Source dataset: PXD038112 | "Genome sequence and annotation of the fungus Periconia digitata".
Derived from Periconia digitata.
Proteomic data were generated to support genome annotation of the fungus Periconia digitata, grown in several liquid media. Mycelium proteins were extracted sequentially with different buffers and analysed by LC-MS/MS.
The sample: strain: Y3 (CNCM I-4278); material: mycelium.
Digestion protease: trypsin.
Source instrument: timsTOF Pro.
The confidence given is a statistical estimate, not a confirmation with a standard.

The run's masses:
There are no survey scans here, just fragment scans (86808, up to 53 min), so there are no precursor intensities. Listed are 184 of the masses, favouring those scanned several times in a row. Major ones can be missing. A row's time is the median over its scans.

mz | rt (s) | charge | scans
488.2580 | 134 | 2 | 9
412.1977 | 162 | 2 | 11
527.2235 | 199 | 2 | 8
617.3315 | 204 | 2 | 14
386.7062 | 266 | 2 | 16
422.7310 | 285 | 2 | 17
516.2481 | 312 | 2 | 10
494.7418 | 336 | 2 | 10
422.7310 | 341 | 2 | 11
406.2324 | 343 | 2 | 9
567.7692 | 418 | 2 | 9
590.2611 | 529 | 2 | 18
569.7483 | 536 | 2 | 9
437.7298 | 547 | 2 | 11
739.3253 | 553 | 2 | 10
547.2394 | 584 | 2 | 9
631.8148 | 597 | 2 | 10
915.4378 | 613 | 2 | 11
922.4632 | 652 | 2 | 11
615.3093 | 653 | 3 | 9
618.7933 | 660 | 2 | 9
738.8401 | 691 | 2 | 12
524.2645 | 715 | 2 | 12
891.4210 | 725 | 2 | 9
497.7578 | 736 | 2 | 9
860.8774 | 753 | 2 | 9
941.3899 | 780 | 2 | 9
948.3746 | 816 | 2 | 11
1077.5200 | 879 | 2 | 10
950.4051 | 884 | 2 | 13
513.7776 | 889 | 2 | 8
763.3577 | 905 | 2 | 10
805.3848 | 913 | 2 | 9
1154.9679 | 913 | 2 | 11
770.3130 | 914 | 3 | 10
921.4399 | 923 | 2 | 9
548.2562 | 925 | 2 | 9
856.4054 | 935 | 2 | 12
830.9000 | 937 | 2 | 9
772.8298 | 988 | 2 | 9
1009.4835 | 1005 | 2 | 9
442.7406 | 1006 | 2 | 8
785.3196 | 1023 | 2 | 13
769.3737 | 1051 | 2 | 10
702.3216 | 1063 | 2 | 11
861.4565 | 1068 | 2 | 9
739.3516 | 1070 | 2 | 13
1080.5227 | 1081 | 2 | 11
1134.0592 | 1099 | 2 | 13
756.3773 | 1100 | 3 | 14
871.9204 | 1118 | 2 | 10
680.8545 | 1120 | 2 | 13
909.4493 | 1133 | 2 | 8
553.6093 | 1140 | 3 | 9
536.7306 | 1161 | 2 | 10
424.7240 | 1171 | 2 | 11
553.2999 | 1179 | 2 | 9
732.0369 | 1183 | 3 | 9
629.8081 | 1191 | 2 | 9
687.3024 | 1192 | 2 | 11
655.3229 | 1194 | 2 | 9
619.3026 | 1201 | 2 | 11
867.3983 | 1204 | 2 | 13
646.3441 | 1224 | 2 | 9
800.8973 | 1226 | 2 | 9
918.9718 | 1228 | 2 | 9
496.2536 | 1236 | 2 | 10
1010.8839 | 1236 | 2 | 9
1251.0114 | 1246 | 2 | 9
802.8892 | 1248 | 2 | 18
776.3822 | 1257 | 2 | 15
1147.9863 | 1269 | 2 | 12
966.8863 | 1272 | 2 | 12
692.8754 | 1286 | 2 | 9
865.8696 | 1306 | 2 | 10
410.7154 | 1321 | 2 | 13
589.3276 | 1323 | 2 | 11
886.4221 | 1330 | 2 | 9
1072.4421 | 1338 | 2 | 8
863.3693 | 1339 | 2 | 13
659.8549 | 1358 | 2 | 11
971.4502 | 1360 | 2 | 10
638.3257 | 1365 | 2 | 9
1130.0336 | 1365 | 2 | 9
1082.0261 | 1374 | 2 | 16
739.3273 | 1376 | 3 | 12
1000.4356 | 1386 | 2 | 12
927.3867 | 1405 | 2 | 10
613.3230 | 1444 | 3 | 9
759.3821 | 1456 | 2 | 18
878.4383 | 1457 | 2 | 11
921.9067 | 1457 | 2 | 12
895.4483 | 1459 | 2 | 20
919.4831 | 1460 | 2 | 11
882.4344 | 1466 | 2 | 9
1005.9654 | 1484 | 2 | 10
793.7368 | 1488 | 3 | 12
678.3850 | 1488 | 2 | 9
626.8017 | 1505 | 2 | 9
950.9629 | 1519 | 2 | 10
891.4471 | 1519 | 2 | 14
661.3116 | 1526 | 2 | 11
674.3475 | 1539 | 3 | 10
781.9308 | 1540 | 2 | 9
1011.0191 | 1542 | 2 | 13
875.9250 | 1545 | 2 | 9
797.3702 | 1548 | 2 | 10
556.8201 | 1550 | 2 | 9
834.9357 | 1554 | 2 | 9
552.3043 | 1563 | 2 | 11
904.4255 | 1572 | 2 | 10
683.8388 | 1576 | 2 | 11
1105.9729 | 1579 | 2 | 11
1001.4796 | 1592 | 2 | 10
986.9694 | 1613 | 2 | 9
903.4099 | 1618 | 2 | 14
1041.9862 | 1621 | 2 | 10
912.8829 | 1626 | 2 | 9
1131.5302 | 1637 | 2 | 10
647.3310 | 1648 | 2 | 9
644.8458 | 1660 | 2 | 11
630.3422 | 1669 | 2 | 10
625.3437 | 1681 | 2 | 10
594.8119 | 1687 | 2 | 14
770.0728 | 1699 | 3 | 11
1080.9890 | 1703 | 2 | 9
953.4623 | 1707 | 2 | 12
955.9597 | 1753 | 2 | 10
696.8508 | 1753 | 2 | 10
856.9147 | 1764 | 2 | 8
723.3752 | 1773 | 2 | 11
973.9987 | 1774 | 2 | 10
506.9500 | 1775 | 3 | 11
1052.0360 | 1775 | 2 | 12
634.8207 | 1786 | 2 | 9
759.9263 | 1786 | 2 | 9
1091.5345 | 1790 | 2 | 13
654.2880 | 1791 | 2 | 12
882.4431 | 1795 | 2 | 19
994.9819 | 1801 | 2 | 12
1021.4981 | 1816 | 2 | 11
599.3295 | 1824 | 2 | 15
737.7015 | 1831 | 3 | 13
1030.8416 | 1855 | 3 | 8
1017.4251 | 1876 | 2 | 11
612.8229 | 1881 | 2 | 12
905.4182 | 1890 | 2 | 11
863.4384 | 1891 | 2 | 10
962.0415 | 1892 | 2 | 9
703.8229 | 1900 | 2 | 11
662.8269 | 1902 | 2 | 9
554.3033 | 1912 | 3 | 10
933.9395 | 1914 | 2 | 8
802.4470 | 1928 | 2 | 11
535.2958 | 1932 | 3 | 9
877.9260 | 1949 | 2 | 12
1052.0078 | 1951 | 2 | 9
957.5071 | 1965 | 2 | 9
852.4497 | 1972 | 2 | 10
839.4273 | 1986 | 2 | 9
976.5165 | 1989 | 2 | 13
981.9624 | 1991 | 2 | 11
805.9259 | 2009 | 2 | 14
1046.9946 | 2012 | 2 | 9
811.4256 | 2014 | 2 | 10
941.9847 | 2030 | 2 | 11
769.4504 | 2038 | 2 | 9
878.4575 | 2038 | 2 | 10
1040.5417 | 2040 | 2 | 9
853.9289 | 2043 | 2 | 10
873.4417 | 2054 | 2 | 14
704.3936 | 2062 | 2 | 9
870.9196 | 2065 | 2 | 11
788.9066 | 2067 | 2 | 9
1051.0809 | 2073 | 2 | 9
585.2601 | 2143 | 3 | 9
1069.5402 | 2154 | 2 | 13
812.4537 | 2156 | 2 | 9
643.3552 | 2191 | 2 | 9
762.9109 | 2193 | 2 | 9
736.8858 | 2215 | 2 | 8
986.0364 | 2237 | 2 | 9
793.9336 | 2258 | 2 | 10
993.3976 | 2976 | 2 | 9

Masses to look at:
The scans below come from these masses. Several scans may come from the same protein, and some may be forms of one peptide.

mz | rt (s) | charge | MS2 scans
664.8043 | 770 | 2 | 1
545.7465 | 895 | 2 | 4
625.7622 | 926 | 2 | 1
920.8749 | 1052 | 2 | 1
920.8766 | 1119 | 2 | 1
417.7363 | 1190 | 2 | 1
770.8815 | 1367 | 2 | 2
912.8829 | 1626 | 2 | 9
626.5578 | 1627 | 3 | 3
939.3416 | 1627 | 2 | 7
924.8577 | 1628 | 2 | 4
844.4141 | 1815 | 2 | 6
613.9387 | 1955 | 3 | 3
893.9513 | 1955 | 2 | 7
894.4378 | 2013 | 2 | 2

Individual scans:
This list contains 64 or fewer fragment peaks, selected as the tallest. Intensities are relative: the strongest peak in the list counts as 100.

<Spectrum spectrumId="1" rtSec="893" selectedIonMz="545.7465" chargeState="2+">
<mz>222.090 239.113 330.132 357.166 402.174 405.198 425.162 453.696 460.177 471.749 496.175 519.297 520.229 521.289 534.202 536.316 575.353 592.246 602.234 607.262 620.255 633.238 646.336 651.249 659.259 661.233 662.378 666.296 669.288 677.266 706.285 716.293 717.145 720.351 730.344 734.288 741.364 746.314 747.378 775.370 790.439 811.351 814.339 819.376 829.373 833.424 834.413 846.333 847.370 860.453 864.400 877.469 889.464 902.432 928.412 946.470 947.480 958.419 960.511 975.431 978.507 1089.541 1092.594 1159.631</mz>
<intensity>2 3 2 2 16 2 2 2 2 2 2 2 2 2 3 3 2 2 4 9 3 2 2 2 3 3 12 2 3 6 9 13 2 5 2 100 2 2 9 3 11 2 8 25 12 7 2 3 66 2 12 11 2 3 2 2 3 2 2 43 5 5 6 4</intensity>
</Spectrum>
Likeliest peptide: THYMSGGIQP
Confidence: 0.99
Annotation:
ion	m/z
b2	239.113
b6-H2O^2+	330.132
b3	402.174
b5-H2O	602.234
b6-H2O	659.259
b6	677.266
b7	734.288
a8	819.376
b8	847.370
b9	975.431

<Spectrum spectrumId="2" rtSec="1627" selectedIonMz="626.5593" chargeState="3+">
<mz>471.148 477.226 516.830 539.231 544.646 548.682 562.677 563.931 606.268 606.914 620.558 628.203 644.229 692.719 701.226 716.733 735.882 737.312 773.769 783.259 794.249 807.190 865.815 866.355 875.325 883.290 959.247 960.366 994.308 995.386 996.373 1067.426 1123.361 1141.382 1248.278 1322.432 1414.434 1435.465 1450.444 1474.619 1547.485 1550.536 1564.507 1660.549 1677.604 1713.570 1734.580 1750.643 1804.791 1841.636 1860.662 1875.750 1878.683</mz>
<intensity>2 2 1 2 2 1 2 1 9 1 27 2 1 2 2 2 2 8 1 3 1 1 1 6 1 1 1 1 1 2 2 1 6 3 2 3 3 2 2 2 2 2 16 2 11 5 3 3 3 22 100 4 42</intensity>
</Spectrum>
Likeliest peptide: EALNEAMAEEMESNEK with an iron(III) ion in place of three protons (+52.911 Da); the site is not settled
Confidence: 0.90
Annotation:
ion	m/z
y4	477.226
y5	606.268
precursor-H2O^3+	620.558
y12-H2O^2+	716.733
y6	737.312
y13-H2O^2+	773.769
b7-H2O	794.249
y15-H2O^2+	865.815
y7	866.355
b8	883.290
b9-H2O	994.308
y8	995.386
b10-H2O	1123.361
b10	1141.382
y12	1450.444
y13-NH3	1547.485
y13	1564.507
y14-NH3	1660.549
y14	1677.604
b15-H2O	1713.570

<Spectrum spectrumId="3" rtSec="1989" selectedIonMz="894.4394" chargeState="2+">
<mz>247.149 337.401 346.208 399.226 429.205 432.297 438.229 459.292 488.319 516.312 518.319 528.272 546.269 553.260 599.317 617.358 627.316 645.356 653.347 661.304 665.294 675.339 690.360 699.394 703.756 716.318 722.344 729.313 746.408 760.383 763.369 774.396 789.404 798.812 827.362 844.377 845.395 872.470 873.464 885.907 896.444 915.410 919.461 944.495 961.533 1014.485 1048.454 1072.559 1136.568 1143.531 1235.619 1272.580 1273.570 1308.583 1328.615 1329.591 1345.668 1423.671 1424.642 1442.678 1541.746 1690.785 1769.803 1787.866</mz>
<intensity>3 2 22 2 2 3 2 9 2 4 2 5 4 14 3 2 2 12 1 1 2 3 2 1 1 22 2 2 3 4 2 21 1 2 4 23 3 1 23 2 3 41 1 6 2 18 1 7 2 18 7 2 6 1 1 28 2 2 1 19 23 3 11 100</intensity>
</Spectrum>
Likeliest peptide: VFVLGEEVAQYN(+0.98)GAYK
Confidence: 0.98
Annotation:
ion	m/z
b2	247.149
b3	346.208
y4	438.229
b4	459.292
a5	488.319
b5	516.312
y5	553.260
a6	617.358
b6	645.356
y12^2+	665.294
y6	716.318
b7	774.396
y7-NH3	827.362
y7	844.377
b8	873.464
y8	915.410
b9	944.495
y9	1014.485
b10	1072.559
y10	1143.531
b11	1235.619
y11	1272.580
y12	1329.591
y13-H2O	1424.642
y13	1442.678
y14	1541.746
precursor	1787.866

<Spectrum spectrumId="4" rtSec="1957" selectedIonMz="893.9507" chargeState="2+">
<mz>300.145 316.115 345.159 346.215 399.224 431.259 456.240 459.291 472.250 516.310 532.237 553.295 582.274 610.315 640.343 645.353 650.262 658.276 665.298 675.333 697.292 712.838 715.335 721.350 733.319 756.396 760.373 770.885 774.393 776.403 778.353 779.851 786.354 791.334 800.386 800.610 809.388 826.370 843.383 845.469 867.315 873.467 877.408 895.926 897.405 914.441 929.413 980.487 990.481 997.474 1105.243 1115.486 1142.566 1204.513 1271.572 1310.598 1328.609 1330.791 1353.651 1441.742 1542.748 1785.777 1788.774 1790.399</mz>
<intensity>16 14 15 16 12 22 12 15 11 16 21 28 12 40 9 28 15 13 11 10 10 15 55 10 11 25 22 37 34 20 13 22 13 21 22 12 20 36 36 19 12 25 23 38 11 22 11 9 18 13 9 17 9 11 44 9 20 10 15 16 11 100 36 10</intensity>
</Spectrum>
Against scan 3, the neutral mass is about 0.98 Da lighter. Shared peaks include that scan's b3, b4, b5, b6, b7 and b8. Moved by the same mass: scan 3's y6 to 715.335, y7 to 843.383, y8 to 914.441, y10 to 1142.566, y12 to 1328.609.
Likeliest peptide: VFVLGEEVAQYNGAYK
Confidence: 0.99
Annotation:
ion	m/z
b3	346.215
int VLGE	399.224
b4	459.291
b5	516.310
b6	645.353
y13-NH3^2+	712.838
y6	715.335
y13^2+	721.350
b7-H2O	756.396
y14^2+	770.885
b7	774.393
y7-NH3	826.370
y7	843.383
a8	845.469
b8	873.467
y8-NH3	897.405
y8	914.441
y10	1142.566
y11	1271.572
y12-H2O	1310.598
y12	1328.609

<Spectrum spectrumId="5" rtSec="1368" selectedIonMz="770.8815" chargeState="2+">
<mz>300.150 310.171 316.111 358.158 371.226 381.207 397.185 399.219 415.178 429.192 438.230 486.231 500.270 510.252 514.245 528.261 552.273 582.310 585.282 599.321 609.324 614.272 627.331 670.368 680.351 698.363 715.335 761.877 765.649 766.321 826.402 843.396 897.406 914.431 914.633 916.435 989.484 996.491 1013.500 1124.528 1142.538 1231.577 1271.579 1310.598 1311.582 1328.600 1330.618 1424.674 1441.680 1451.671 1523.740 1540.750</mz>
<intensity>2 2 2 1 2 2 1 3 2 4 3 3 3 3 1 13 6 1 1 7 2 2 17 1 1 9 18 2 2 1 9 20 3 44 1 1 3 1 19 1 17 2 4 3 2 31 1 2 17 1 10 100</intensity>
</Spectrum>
Relative to scan 4, the neutral mass is about 246.14 Da lighter. Recurring here: that scan's y6, y7, y8, y11 and y12. Moved by the same mass: scan 4's b6 to 399.219 (b4 here), b7 to 528.261 (b5 here), b8 to 627.331 (b6 here).
Likeliest peptide: VLGEEVAQYNGAYK
Confidence: 0.99
Annotation:
ion	m/z
int LGE	300.150
y2	310.171
int GEE	316.111
int EEV	358.158
a4	371.226
y3	381.207
b4	399.219
int GEEV	415.178
int LGEE	429.192
y4	438.230
a5	500.270
b5-H2O	510.252
b5	528.261
y5	552.273
b6-H2O	609.324
b6	627.331
a7	670.368
b7-H2O	680.351
b7	698.363
y6	715.335
precursor-H2O^2+	761.877
y7	843.396
y8-NH3	897.406
y8	914.431
b9	989.484
y9	1013.500
y10-H2O	1124.528
y10	1142.538
b12	1231.577
y11	1271.579
y12-H2O	1310.598
y12-NH3	1311.582
y12	1328.600
y13-NH3	1424.674
y13	1441.680
precursor	1540.750

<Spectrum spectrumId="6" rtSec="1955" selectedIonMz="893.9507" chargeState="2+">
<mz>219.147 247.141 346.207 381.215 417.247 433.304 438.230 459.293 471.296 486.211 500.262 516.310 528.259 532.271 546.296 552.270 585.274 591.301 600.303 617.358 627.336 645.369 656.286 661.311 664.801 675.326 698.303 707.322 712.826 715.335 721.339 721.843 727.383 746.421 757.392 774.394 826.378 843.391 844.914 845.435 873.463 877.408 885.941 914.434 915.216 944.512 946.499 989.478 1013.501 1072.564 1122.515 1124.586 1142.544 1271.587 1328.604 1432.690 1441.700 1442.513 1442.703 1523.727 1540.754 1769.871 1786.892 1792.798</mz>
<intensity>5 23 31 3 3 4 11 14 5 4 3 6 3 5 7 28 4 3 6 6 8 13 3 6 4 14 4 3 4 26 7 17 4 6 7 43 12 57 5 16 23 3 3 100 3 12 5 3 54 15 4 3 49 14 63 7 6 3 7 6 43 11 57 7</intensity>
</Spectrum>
Same precursor as scan 4 and at about the same time. Shared peaks include scan 4's b8, y6, y7, y8, y10, y11, y12 and y13^2+.
Likeliest peptide: VFVLGEEVAQYNGAYK
Confidence: 0.99
Annotation:
ion	m/z
a2	219.147
b2	247.141
b3	346.207
y3	381.215
int FVLG	417.247
y4	438.230
b4	459.293
b5	516.310
y5	552.270
a6	617.358
b6-H2O	627.336
b6	645.369
y12-NH3^2+	656.286
y12^2+	664.801
y6-NH3	698.303
y13-NH3^2+	712.826
y6	715.335
y13^2+	721.339
b7	774.394
y7-NH3	826.378
y7	843.391
b8	873.463
y8	914.434
b9	944.512
y9	1013.501
b10	1072.564
y10	1142.544
y11	1271.587
y12	1328.604
y13	1441.700
y13 M+1	1442.703
y14-NH3	1523.727
y14	1540.754
precursor	1786.892

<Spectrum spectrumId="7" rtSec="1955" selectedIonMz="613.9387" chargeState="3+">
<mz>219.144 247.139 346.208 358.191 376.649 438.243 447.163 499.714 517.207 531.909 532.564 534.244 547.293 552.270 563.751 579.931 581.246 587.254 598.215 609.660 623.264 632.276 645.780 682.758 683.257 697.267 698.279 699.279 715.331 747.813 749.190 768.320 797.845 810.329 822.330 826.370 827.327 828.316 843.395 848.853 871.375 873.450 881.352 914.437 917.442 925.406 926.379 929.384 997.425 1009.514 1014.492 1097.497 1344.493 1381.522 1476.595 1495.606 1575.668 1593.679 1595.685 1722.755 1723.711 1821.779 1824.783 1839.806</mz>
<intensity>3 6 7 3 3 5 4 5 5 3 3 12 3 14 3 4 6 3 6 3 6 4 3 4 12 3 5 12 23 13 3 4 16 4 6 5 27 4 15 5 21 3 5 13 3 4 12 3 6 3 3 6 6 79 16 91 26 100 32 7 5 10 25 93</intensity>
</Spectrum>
Compared with scan 4, the neutral mass is about 52.91 Da heavier. Recurring here: that scan's b3, y6, y7 and y8. Shifted by that mass, divided by the ion's charge: that scan's b8 to 926.379, y12 to 1381.522, y13^2+ to 747.813.
Likeliest peptide: VFVLGEEVAQYNGAYK and an iron(III) ion in place of three protons (+52.911 Da), position not fixed by the fragments
Confidence: 0.90
Annotation:
ion	m/z
b3	346.208
y4	438.243
y5	552.270
y12-NH3^2+	682.758
b6	698.279
y6	715.331
y13^2+	747.813
y7-NH3	826.370
b7	827.327
y7	843.395
y8	914.437
b8	926.379
b9	997.425
y12	1381.522
y13-H2O	1476.595
y14-H2O	1575.668
y14	1593.679
y15-H2O	1722.755
y15-NH3	1723.711
precursor	1839.806

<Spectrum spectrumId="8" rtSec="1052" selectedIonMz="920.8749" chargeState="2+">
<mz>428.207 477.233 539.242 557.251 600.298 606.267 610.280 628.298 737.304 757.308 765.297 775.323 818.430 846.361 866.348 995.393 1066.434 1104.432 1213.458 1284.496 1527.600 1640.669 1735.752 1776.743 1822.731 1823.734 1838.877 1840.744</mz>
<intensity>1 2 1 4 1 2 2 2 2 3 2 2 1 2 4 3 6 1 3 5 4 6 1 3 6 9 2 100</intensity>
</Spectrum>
Against scan 2, the neutral mass is about 36.92 Da lighter. Shared peaks include that scan's y4, y5, y6, y7 and y8. Moved by the same mass: scan 2's b8 to 846.361, y13 to 1527.600, y14 to 1640.669.
Likeliest peptide: EALNEAM(+15.99)AEEMESNEK
Confidence: 0.99
Annotation:
ion	m/z
b4	428.207
y4	477.233
b5-H2O	539.242
b5	557.251
a6	600.298
y5	606.267
b6-H2O	610.280
b6	628.298
y6	737.304
b7-H2O	757.308
b7	775.323
b8	846.361
y7	866.348
y8	995.393
y9	1066.434
b10	1104.432
y10	1213.458
y11	1284.496
y13	1527.600
y14	1640.669
precursor	1840.744

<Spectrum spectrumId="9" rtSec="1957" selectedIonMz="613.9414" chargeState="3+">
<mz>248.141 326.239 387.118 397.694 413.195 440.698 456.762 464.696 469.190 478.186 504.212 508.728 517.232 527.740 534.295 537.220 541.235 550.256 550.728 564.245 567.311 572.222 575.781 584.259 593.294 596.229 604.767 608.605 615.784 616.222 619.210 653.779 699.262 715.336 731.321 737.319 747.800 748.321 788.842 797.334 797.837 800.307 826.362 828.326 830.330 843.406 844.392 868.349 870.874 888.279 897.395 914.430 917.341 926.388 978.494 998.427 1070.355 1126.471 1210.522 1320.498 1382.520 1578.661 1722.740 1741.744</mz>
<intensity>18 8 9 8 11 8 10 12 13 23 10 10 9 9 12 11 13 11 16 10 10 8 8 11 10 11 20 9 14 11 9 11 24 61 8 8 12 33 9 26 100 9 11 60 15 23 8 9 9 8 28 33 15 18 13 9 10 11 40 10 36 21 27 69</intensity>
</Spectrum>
Likeliest peptide: VFVLGEEVAQYNGAYK plus an iron(III) ion in place of three protons (+52.911 Da), site not determined
Confidence: 0.40
Annotation:
ion	m/z
y6	715.336
y13^2+	747.800
y14^2+	797.334
y7-NH3	826.362
y7	843.406
y15^2+	870.874
y8-NH3	897.395
y8	914.430
b8	926.388
y15-H2O	1722.740

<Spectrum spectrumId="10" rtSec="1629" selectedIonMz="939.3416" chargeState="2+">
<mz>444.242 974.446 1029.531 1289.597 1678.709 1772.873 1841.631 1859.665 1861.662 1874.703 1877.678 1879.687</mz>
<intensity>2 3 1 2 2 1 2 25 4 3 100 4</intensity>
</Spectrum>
Likeliest peptide: EALNEAMAEEMESNEK with an iron(III) ion in place of three protons (+52.911 Da); the site is not settled
Confidence: 0.25
Annotation:
ion	m/z
y15-NH3	1678.709
precursor	1877.678

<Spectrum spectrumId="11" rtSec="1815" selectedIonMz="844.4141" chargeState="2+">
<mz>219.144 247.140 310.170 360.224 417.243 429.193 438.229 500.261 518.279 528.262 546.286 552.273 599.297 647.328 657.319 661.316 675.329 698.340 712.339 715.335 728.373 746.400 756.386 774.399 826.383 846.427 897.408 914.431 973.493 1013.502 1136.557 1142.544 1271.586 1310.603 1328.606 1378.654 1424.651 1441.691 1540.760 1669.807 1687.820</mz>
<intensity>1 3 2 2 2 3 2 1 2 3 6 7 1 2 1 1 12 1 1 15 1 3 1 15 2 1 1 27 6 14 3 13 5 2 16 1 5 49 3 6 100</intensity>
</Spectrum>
Against scan 4, this peptide measures about 99.07 Da lighter. Recurring here: that scan's y6, y8, y10, y11 and y12. Shifted by that mass: scan 4's b3 to 247.140 (b2 here), b4 to 360.224 (b3 here), b5 to 417.243 (b4 here), b6 to 546.286 (b5 here), b7 to 675.329 (b6 here).
Likeliest peptide: FVLGEEVAQYNGAYK
Confidence: 0.99
Annotation:
ion	m/z
a2	219.144
b2	247.140
y2	310.170
b3	360.224
b4	417.243
int LGEE	429.193
y4	438.229
b5	546.286
y5	552.273
b6-H2O	657.319
b6	675.329
y13-H2O^2+	712.339
y6	715.335
a7	746.400
b7-H2O	756.386
b7	774.399
y7-NH3	826.383
y8-NH3	897.408
y8	914.431
b9	973.493
y9	1013.502
b10	1136.557
y10	1142.544
y11	1271.586
y12-H2O	1310.603
y12	1328.606
b13	1378.654
y13-NH3	1424.651
y13	1441.691
y14	1540.760
precursor	1687.820

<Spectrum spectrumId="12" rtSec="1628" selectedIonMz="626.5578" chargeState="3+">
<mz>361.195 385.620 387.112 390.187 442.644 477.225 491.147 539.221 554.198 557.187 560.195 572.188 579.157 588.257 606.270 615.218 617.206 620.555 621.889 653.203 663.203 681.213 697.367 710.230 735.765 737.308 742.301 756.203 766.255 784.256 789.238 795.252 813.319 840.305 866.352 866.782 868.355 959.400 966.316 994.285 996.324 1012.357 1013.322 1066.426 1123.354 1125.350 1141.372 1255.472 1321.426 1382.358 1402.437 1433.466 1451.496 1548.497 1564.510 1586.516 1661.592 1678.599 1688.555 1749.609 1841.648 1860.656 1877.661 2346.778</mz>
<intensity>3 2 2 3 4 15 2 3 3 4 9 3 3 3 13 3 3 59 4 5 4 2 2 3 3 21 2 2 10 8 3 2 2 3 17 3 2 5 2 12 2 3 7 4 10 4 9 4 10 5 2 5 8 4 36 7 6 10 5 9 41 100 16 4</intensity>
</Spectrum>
Likeliest peptide: EALNEAMAEEMESNEK + an iron(III) ion in place of three protons (+52.911 Da) (site open)
Confidence: 0.40
Annotation:
ion	m/z
y4	477.225
y5-H2O	588.257
y5	606.270
precursor-H2O^3+	620.555
a6	653.203
b6-H2O	663.203
b6	681.213
y6	737.308
y7	866.352
y9	1066.426
b10-H2O	1123.354
b10	1141.372
y12-NH3	1433.466
y13	1564.510
precursor	1877.661

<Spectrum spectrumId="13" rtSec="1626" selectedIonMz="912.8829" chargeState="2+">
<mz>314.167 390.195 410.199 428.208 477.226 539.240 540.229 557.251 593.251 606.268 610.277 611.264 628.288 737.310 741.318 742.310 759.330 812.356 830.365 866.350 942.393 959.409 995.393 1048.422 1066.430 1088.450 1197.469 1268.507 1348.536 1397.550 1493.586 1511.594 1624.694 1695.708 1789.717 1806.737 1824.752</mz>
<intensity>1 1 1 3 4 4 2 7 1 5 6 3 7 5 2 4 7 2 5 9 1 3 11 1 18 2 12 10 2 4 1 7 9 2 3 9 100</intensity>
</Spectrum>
Relative to scan 8, the neutral mass is about 15.98 Da lighter. Recurring here: that scan's b5, b6, y4, y5, y6, y7, y8 and y9. Shifted by that mass: scan 8's b7 to 759.330, b8 to 830.365, b10 to 1088.450, y10 to 1197.469, y11 to 1268.507.
Likeliest peptide: EALNEAMAEEMESNEK
Confidence: 0.99
Annotation:
ion	m/z
b3	314.167
y3	390.195
b4-H2O	410.199
b4	428.208
y4	477.226
b5-H2O	539.240
b5-NH3	540.229
b5	557.251
y5	606.268
b6-H2O	610.277
b6-NH3	611.264
b6	628.288
y6	737.310
b7-H2O	741.318
b7-NH3	742.310
b7	759.330
b8-H2O	812.356
b8	830.365
y7	866.350
b9	959.409
y8	995.393
y9-H2O	1048.422
y9	1066.430
b10	1088.450
y10	1197.469
y11	1268.507
b12	1348.536
y12	1397.550
y13-H2O	1493.586
y13	1511.594
y15	1695.708
precursor	1824.752

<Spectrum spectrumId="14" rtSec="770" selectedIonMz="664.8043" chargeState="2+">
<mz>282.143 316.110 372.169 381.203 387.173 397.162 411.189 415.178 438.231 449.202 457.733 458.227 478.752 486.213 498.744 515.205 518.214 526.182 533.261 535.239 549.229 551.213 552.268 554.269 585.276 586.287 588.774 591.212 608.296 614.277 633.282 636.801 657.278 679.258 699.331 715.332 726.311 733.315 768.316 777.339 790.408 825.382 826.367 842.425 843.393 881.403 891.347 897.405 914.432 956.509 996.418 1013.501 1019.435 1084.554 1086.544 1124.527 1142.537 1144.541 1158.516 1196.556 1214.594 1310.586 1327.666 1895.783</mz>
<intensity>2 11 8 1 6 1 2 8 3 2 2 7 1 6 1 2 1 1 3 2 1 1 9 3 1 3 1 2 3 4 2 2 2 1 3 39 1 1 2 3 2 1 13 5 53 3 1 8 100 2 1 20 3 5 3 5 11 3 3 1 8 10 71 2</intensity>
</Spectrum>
Compared with scan 5, this peptide measures about 212.15 Da lighter. Recurring here: scan 5's y3, y4, y5, y6, y7, y8, y9 and y10. Shifted by that mass: scan 5's b5 to 316.110 (b3 here), b6 to 415.178 (b4 here), b7 to 486.213 (b5 here), b9 to 777.339 (b7 here), b12 to 1019.435 (b10 here).
Likeliest peptide: GEEVAQYNGAYK
Confidence: 0.99
Annotation:
ion	m/z
b3	316.110
y3	381.203
b4-H2O	397.162
b4	415.178
y4	438.231
y8-NH3^2+	449.202
b5	486.213
y9-NH3^2+	498.744
y5-NH3	535.239
y5	552.268
b6	614.277
y6	715.332
b7	777.339
y7-NH3	826.367
y7	843.393
y8-NH3	897.405
y8	914.432
y9	1013.501
b10	1019.435
y10-H2O	1124.527
y10	1142.537

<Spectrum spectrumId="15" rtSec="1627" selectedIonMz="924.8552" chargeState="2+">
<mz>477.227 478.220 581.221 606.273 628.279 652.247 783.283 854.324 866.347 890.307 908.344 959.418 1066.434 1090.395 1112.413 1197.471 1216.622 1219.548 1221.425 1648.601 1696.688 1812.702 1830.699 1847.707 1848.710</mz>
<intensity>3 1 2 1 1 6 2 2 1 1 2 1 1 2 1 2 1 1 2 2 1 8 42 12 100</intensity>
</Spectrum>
Likeliest peptide: EALNEAMAEEMESNEK + an aluminium ion in place of three protons (+23.958 Da) (site open)
Confidence: 0.40
Annotation:
ion	m/z
y4	477.227
b5	581.221
y5	606.273
b6	652.247
b7	783.283
b8	854.324
y7	866.347
y9	1066.434
b10	1112.413
y10	1197.471
precursor	1848.710

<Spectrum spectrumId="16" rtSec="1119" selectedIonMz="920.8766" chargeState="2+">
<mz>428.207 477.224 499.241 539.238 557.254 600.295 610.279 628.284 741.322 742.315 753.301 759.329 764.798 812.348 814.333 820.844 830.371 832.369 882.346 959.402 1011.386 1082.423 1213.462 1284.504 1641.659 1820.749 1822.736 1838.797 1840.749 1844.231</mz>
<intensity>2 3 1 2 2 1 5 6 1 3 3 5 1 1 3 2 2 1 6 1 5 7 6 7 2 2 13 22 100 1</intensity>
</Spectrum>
Same precursor as scan 8. A modification may sit on another residue here, which would move the fragments between the two sites. Shared peaks include that scan's b4, b5, b6, y4, y10 and y11.
Likeliest peptide: EALNEAMAEEM(+15.99)ESNEK
Confidence: 0.99
Annotation:
ion	m/z
b4	428.207
y4	477.224
b5-H2O	539.238
b5	557.254
a6	600.295
b6-H2O	610.279
b6	628.284
b7-H2O	741.322
b7-NH3	742.315
y6	753.301
b7	759.329
b8-H2O	812.348
y14^2+	820.844
b8	830.371
y7	882.346
b9	959.402
y8	1011.386
y9	1082.423
y10	1213.462
y11	1284.504
precursor	1840.749

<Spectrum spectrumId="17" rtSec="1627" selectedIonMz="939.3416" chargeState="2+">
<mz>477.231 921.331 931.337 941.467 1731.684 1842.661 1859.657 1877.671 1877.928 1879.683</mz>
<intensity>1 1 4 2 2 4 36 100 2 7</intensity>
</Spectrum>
Likeliest peptide: EALNEAMAEEMESNEK with an iron(III) ion in place of three protons (+52.911 Da) (unlocalised)
Confidence: 0.40
Annotation:
ion	m/z
y4	477.231
precursor	1877.671

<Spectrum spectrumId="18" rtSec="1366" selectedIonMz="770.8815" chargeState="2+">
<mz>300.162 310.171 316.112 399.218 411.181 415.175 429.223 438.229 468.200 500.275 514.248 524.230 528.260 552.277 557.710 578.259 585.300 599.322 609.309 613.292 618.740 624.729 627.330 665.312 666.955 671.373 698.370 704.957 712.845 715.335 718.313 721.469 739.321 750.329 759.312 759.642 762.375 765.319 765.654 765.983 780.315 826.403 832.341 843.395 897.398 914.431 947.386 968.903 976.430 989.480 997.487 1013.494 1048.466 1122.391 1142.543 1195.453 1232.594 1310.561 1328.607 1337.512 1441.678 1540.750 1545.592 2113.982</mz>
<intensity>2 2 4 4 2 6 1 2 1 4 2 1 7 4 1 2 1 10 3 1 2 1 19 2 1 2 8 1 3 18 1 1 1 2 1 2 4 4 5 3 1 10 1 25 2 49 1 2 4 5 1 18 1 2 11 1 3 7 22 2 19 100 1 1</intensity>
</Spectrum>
Same precursor as scan 5 and at about the same time. Recurring here: scan 5's y5, y6, y7, y8, y9, y10, y12 and y13.
Likeliest peptide: VLGEEVAQYNGAYK
Confidence: 0.99
Annotation:
ion	m/z
y2	310.171
int GEE	316.112
b4	399.218
y4	438.229
b5	528.260
y5	552.277
b6-H2O	609.309
b6	627.330
b7	698.370
y13-NH3^2+	712.845
y6	715.335
precursor-NH3^2+	762.375
y7	843.395
y8-NH3	897.398
y8	914.431
b9	989.480
y9	1013.494
y10	1142.543
y12	1328.607
y13	1441.678
precursor	1540.750

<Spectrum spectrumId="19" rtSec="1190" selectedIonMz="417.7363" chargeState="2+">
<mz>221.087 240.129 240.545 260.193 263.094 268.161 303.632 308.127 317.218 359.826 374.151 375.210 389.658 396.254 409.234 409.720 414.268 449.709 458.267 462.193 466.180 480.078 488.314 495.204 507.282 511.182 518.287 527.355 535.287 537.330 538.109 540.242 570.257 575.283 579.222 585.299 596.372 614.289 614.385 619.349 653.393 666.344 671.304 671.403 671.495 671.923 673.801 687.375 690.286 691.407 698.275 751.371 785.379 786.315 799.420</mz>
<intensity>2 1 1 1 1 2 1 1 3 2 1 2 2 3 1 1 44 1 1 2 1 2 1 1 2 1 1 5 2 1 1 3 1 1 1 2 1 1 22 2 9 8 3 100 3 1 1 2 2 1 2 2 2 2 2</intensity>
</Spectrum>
Likeliest peptide: YGSIPGLK
Confidence: 0.99
Annotation:
ion	m/z
y2	260.193
b3	308.127
y3	317.218
precursor-NH3^2+	409.234
y4	414.268
y5	527.355
b6	575.283
y6-H2O	596.372
y6	614.385
y7-H2O	653.393
y7	671.403

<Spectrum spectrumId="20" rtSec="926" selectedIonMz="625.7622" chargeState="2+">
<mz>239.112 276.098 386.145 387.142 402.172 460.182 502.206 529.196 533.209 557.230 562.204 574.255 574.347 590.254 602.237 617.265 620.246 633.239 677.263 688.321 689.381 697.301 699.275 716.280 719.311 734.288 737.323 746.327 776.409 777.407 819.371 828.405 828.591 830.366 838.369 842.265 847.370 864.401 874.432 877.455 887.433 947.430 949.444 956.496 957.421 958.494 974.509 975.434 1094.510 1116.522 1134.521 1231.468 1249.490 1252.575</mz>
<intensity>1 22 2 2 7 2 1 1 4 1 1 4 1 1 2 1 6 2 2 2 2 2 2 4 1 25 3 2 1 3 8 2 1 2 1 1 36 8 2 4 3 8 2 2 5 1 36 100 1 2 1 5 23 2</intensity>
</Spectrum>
Relative to scan 1, this peptide measures about 160.03 Da heavier. The peaks in common include scan 1's b2, b3, b6, b7, b8 and b9.
Likeliest peptide: THYMSGGIQPC(+57.02)
Confidence: 0.99
Annotation:
ion	m/z
b2	239.112
y2	276.098
y3-H2O	386.145
b3	402.172
b4	533.209
y5-NH3	557.230
y5	574.255
b5-H2O	602.237
b5	620.246
b6	677.263
b7-H2O	716.280
b7	734.288
a8	819.371
b8	847.370
a9	947.430
b9-H2O	957.421
b9	975.434

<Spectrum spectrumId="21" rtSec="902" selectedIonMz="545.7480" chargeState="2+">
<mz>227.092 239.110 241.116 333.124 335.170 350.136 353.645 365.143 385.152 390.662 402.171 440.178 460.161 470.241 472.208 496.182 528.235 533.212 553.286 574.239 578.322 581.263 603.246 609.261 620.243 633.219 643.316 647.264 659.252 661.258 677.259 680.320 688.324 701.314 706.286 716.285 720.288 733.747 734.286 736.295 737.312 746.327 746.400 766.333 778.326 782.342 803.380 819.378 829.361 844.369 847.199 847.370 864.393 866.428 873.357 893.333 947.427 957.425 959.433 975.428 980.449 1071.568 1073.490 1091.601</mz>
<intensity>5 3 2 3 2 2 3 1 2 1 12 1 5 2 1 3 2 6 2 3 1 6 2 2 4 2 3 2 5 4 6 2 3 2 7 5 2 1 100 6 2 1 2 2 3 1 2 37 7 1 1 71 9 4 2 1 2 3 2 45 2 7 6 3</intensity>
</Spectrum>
The same precursor as scan 1 and at about the same time. Shared peaks include scan 1's b2, b3, b6, b7, b8 and b9.
Likeliest peptide: THYMSGGIQP
Confidence: 0.99
Annotation:
ion	m/z
b2	239.110
b3	402.171
b4	533.212
b5	620.243
b6-H2O	659.252
b6	677.259
a7	706.286
b7-H2O	716.285
b7	734.286
a8	819.378
b8-H2O	829.361
b8	847.370
a9	947.427
b9-H2O	957.425
b9	975.428

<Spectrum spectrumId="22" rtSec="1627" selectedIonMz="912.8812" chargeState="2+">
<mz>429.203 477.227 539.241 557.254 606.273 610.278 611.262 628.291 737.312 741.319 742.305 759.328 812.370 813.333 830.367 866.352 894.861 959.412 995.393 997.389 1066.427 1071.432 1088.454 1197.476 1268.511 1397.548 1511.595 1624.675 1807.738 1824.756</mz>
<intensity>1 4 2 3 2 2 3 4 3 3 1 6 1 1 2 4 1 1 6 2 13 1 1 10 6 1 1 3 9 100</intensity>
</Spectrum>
Same precursor as scan 13 and at about the same time. Shared peaks include that scan's y6, y7, y8, y9, y10, y11, y12 and y13.
Likeliest peptide: EALNEAMAEEMESNEK
Confidence: 0.99
Annotation:
ion	m/z
y4	477.227
b5-H2O	539.241
b5	557.254
y5	606.273
b6-H2O	610.278
b6-NH3	611.262
b6	628.291
y6	737.312
b7-H2O	741.319
b7-NH3	742.305
b7	759.328
b8-NH3	813.333
b8	830.367
y7	866.352
b9	959.412
y8	995.393
y9	1066.427
b10-NH3	1071.432
b10	1088.454
y10	1197.476
y11	1268.511
y12	1397.548
y13	1511.595
y14	1624.675
precursor	1824.756

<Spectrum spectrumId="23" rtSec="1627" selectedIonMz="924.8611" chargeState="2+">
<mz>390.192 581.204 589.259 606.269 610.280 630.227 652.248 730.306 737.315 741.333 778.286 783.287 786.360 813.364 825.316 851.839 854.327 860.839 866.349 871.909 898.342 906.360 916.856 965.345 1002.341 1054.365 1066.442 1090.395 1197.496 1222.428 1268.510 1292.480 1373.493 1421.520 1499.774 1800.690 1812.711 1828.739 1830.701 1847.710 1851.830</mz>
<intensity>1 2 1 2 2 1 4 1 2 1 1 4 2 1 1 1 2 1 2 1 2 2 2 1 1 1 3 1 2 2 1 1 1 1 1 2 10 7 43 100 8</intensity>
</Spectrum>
Likeliest peptide: EALNEAMAEEMESNEK, carrying an aluminium ion in place of three protons (+23.958 Da) at an undetermined site
Confidence: 0.40
Annotation:
ion	m/z
y3	390.192
b5	581.204
y5	606.269
b6	652.248
y6	737.315
b7	783.287
y15-NH3^2+	851.839
b8	854.327
y7	866.349
b9-H2O	965.345
y9	1066.442
y10	1197.496
y11	1268.510
y12	1421.520

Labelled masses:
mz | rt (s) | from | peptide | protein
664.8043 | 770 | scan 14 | GEEVAQYNGAYK | Pyruvate dehydrogenase E1 component subunit beta (A0A9W4XQC4)
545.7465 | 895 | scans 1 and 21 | THYMSGGIQP | Pyruvate dehydrogenase E1 component subunit beta (A0A9W4XQC4)
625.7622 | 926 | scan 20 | THYMSGGIQPC(+57.02) | Pyruvate dehydrogenase E1 component subunit beta (A0A9W4XQC4)
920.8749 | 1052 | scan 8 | EALNEAM(+15.99)AEEMESNEK | Pyruvate dehydrogenase E1 component subunit beta (A0A9W4XQC4)
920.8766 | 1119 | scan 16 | EALNEAMAEEM(+15.99)ESNEK | Pyruvate dehydrogenase E1 component subunit beta (A0A9W4XQC4)
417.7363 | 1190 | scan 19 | YGSIPGLK | Pyruvate dehydrogenase E1 component subunit beta (A0A9W4XQC4)
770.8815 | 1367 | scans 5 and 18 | VLGEEVAQYNGAYK | Pyruvate dehydrogenase E1 component subunit beta (A0A9W4XQC4)
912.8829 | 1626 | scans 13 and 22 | EALNEAMAEEMESNEK | Pyruvate dehydrogenase E1 component subunit beta (A0A9W4XQC4)
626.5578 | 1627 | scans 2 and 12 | EALNEAMAEEMESNEK with an iron(III) ion in place of three protons (+52.911 Da); the site is not settled | Pyruvate dehydrogenase E1 component subunit beta (A0A9W4XQC4)
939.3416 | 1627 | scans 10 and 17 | EALNEAMAEEMESNEK, carrying an iron(III) ion in place of three protons (+52.911 Da) at an undetermined site (only a guess) | Pyruvate dehydrogenase E1 component subunit beta (A0A9W4XQC4), if the peptide is right
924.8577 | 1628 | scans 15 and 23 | EALNEAMAEEMESNEK, carrying an aluminium ion in place of three protons (+23.958 Da) at an undetermined site (only a guess) | Pyruvate dehydrogenase E1 component subunit beta (A0A9W4XQC4), if the peptide is right
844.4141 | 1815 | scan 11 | FVLGEEVAQYNGAYK | Pyruvate dehydrogenase E1 component subunit beta (A0A9W4XQC4)
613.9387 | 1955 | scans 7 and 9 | VFVLGEEVAQYNGAYK and an iron(III) ion in place of three protons (+52.911 Da), position not fixed by the fragments | Pyruvate dehydrogenase E1 component subunit beta (A0A9W4XQC4)
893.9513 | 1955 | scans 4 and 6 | VFVLGEEVAQYNGAYK | Pyruvate dehydrogenase E1 component subunit beta (A0A9W4XQC4)
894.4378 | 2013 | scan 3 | VFVLGEEVAQYN(+0.98)GAYK | Pyruvate dehydrogenase E1 component subunit beta (A0A9W4XQC4)

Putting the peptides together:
- Scans 1, 2, 3, 4, 5, 6, 7, 8, 11, 13, 14, 16, 18, 19, 20, 21 and 22: 8 peptides of Pyruvate dehydrogenase E1 component subunit beta (PDIGIT_LOCUS13560, A0A9W4XQC4). These scans cover residues 54-85, 147-157 and 183-190 of its 376 residues. Scans 9, 10, 12, 15, 17 and 23 may belong here too.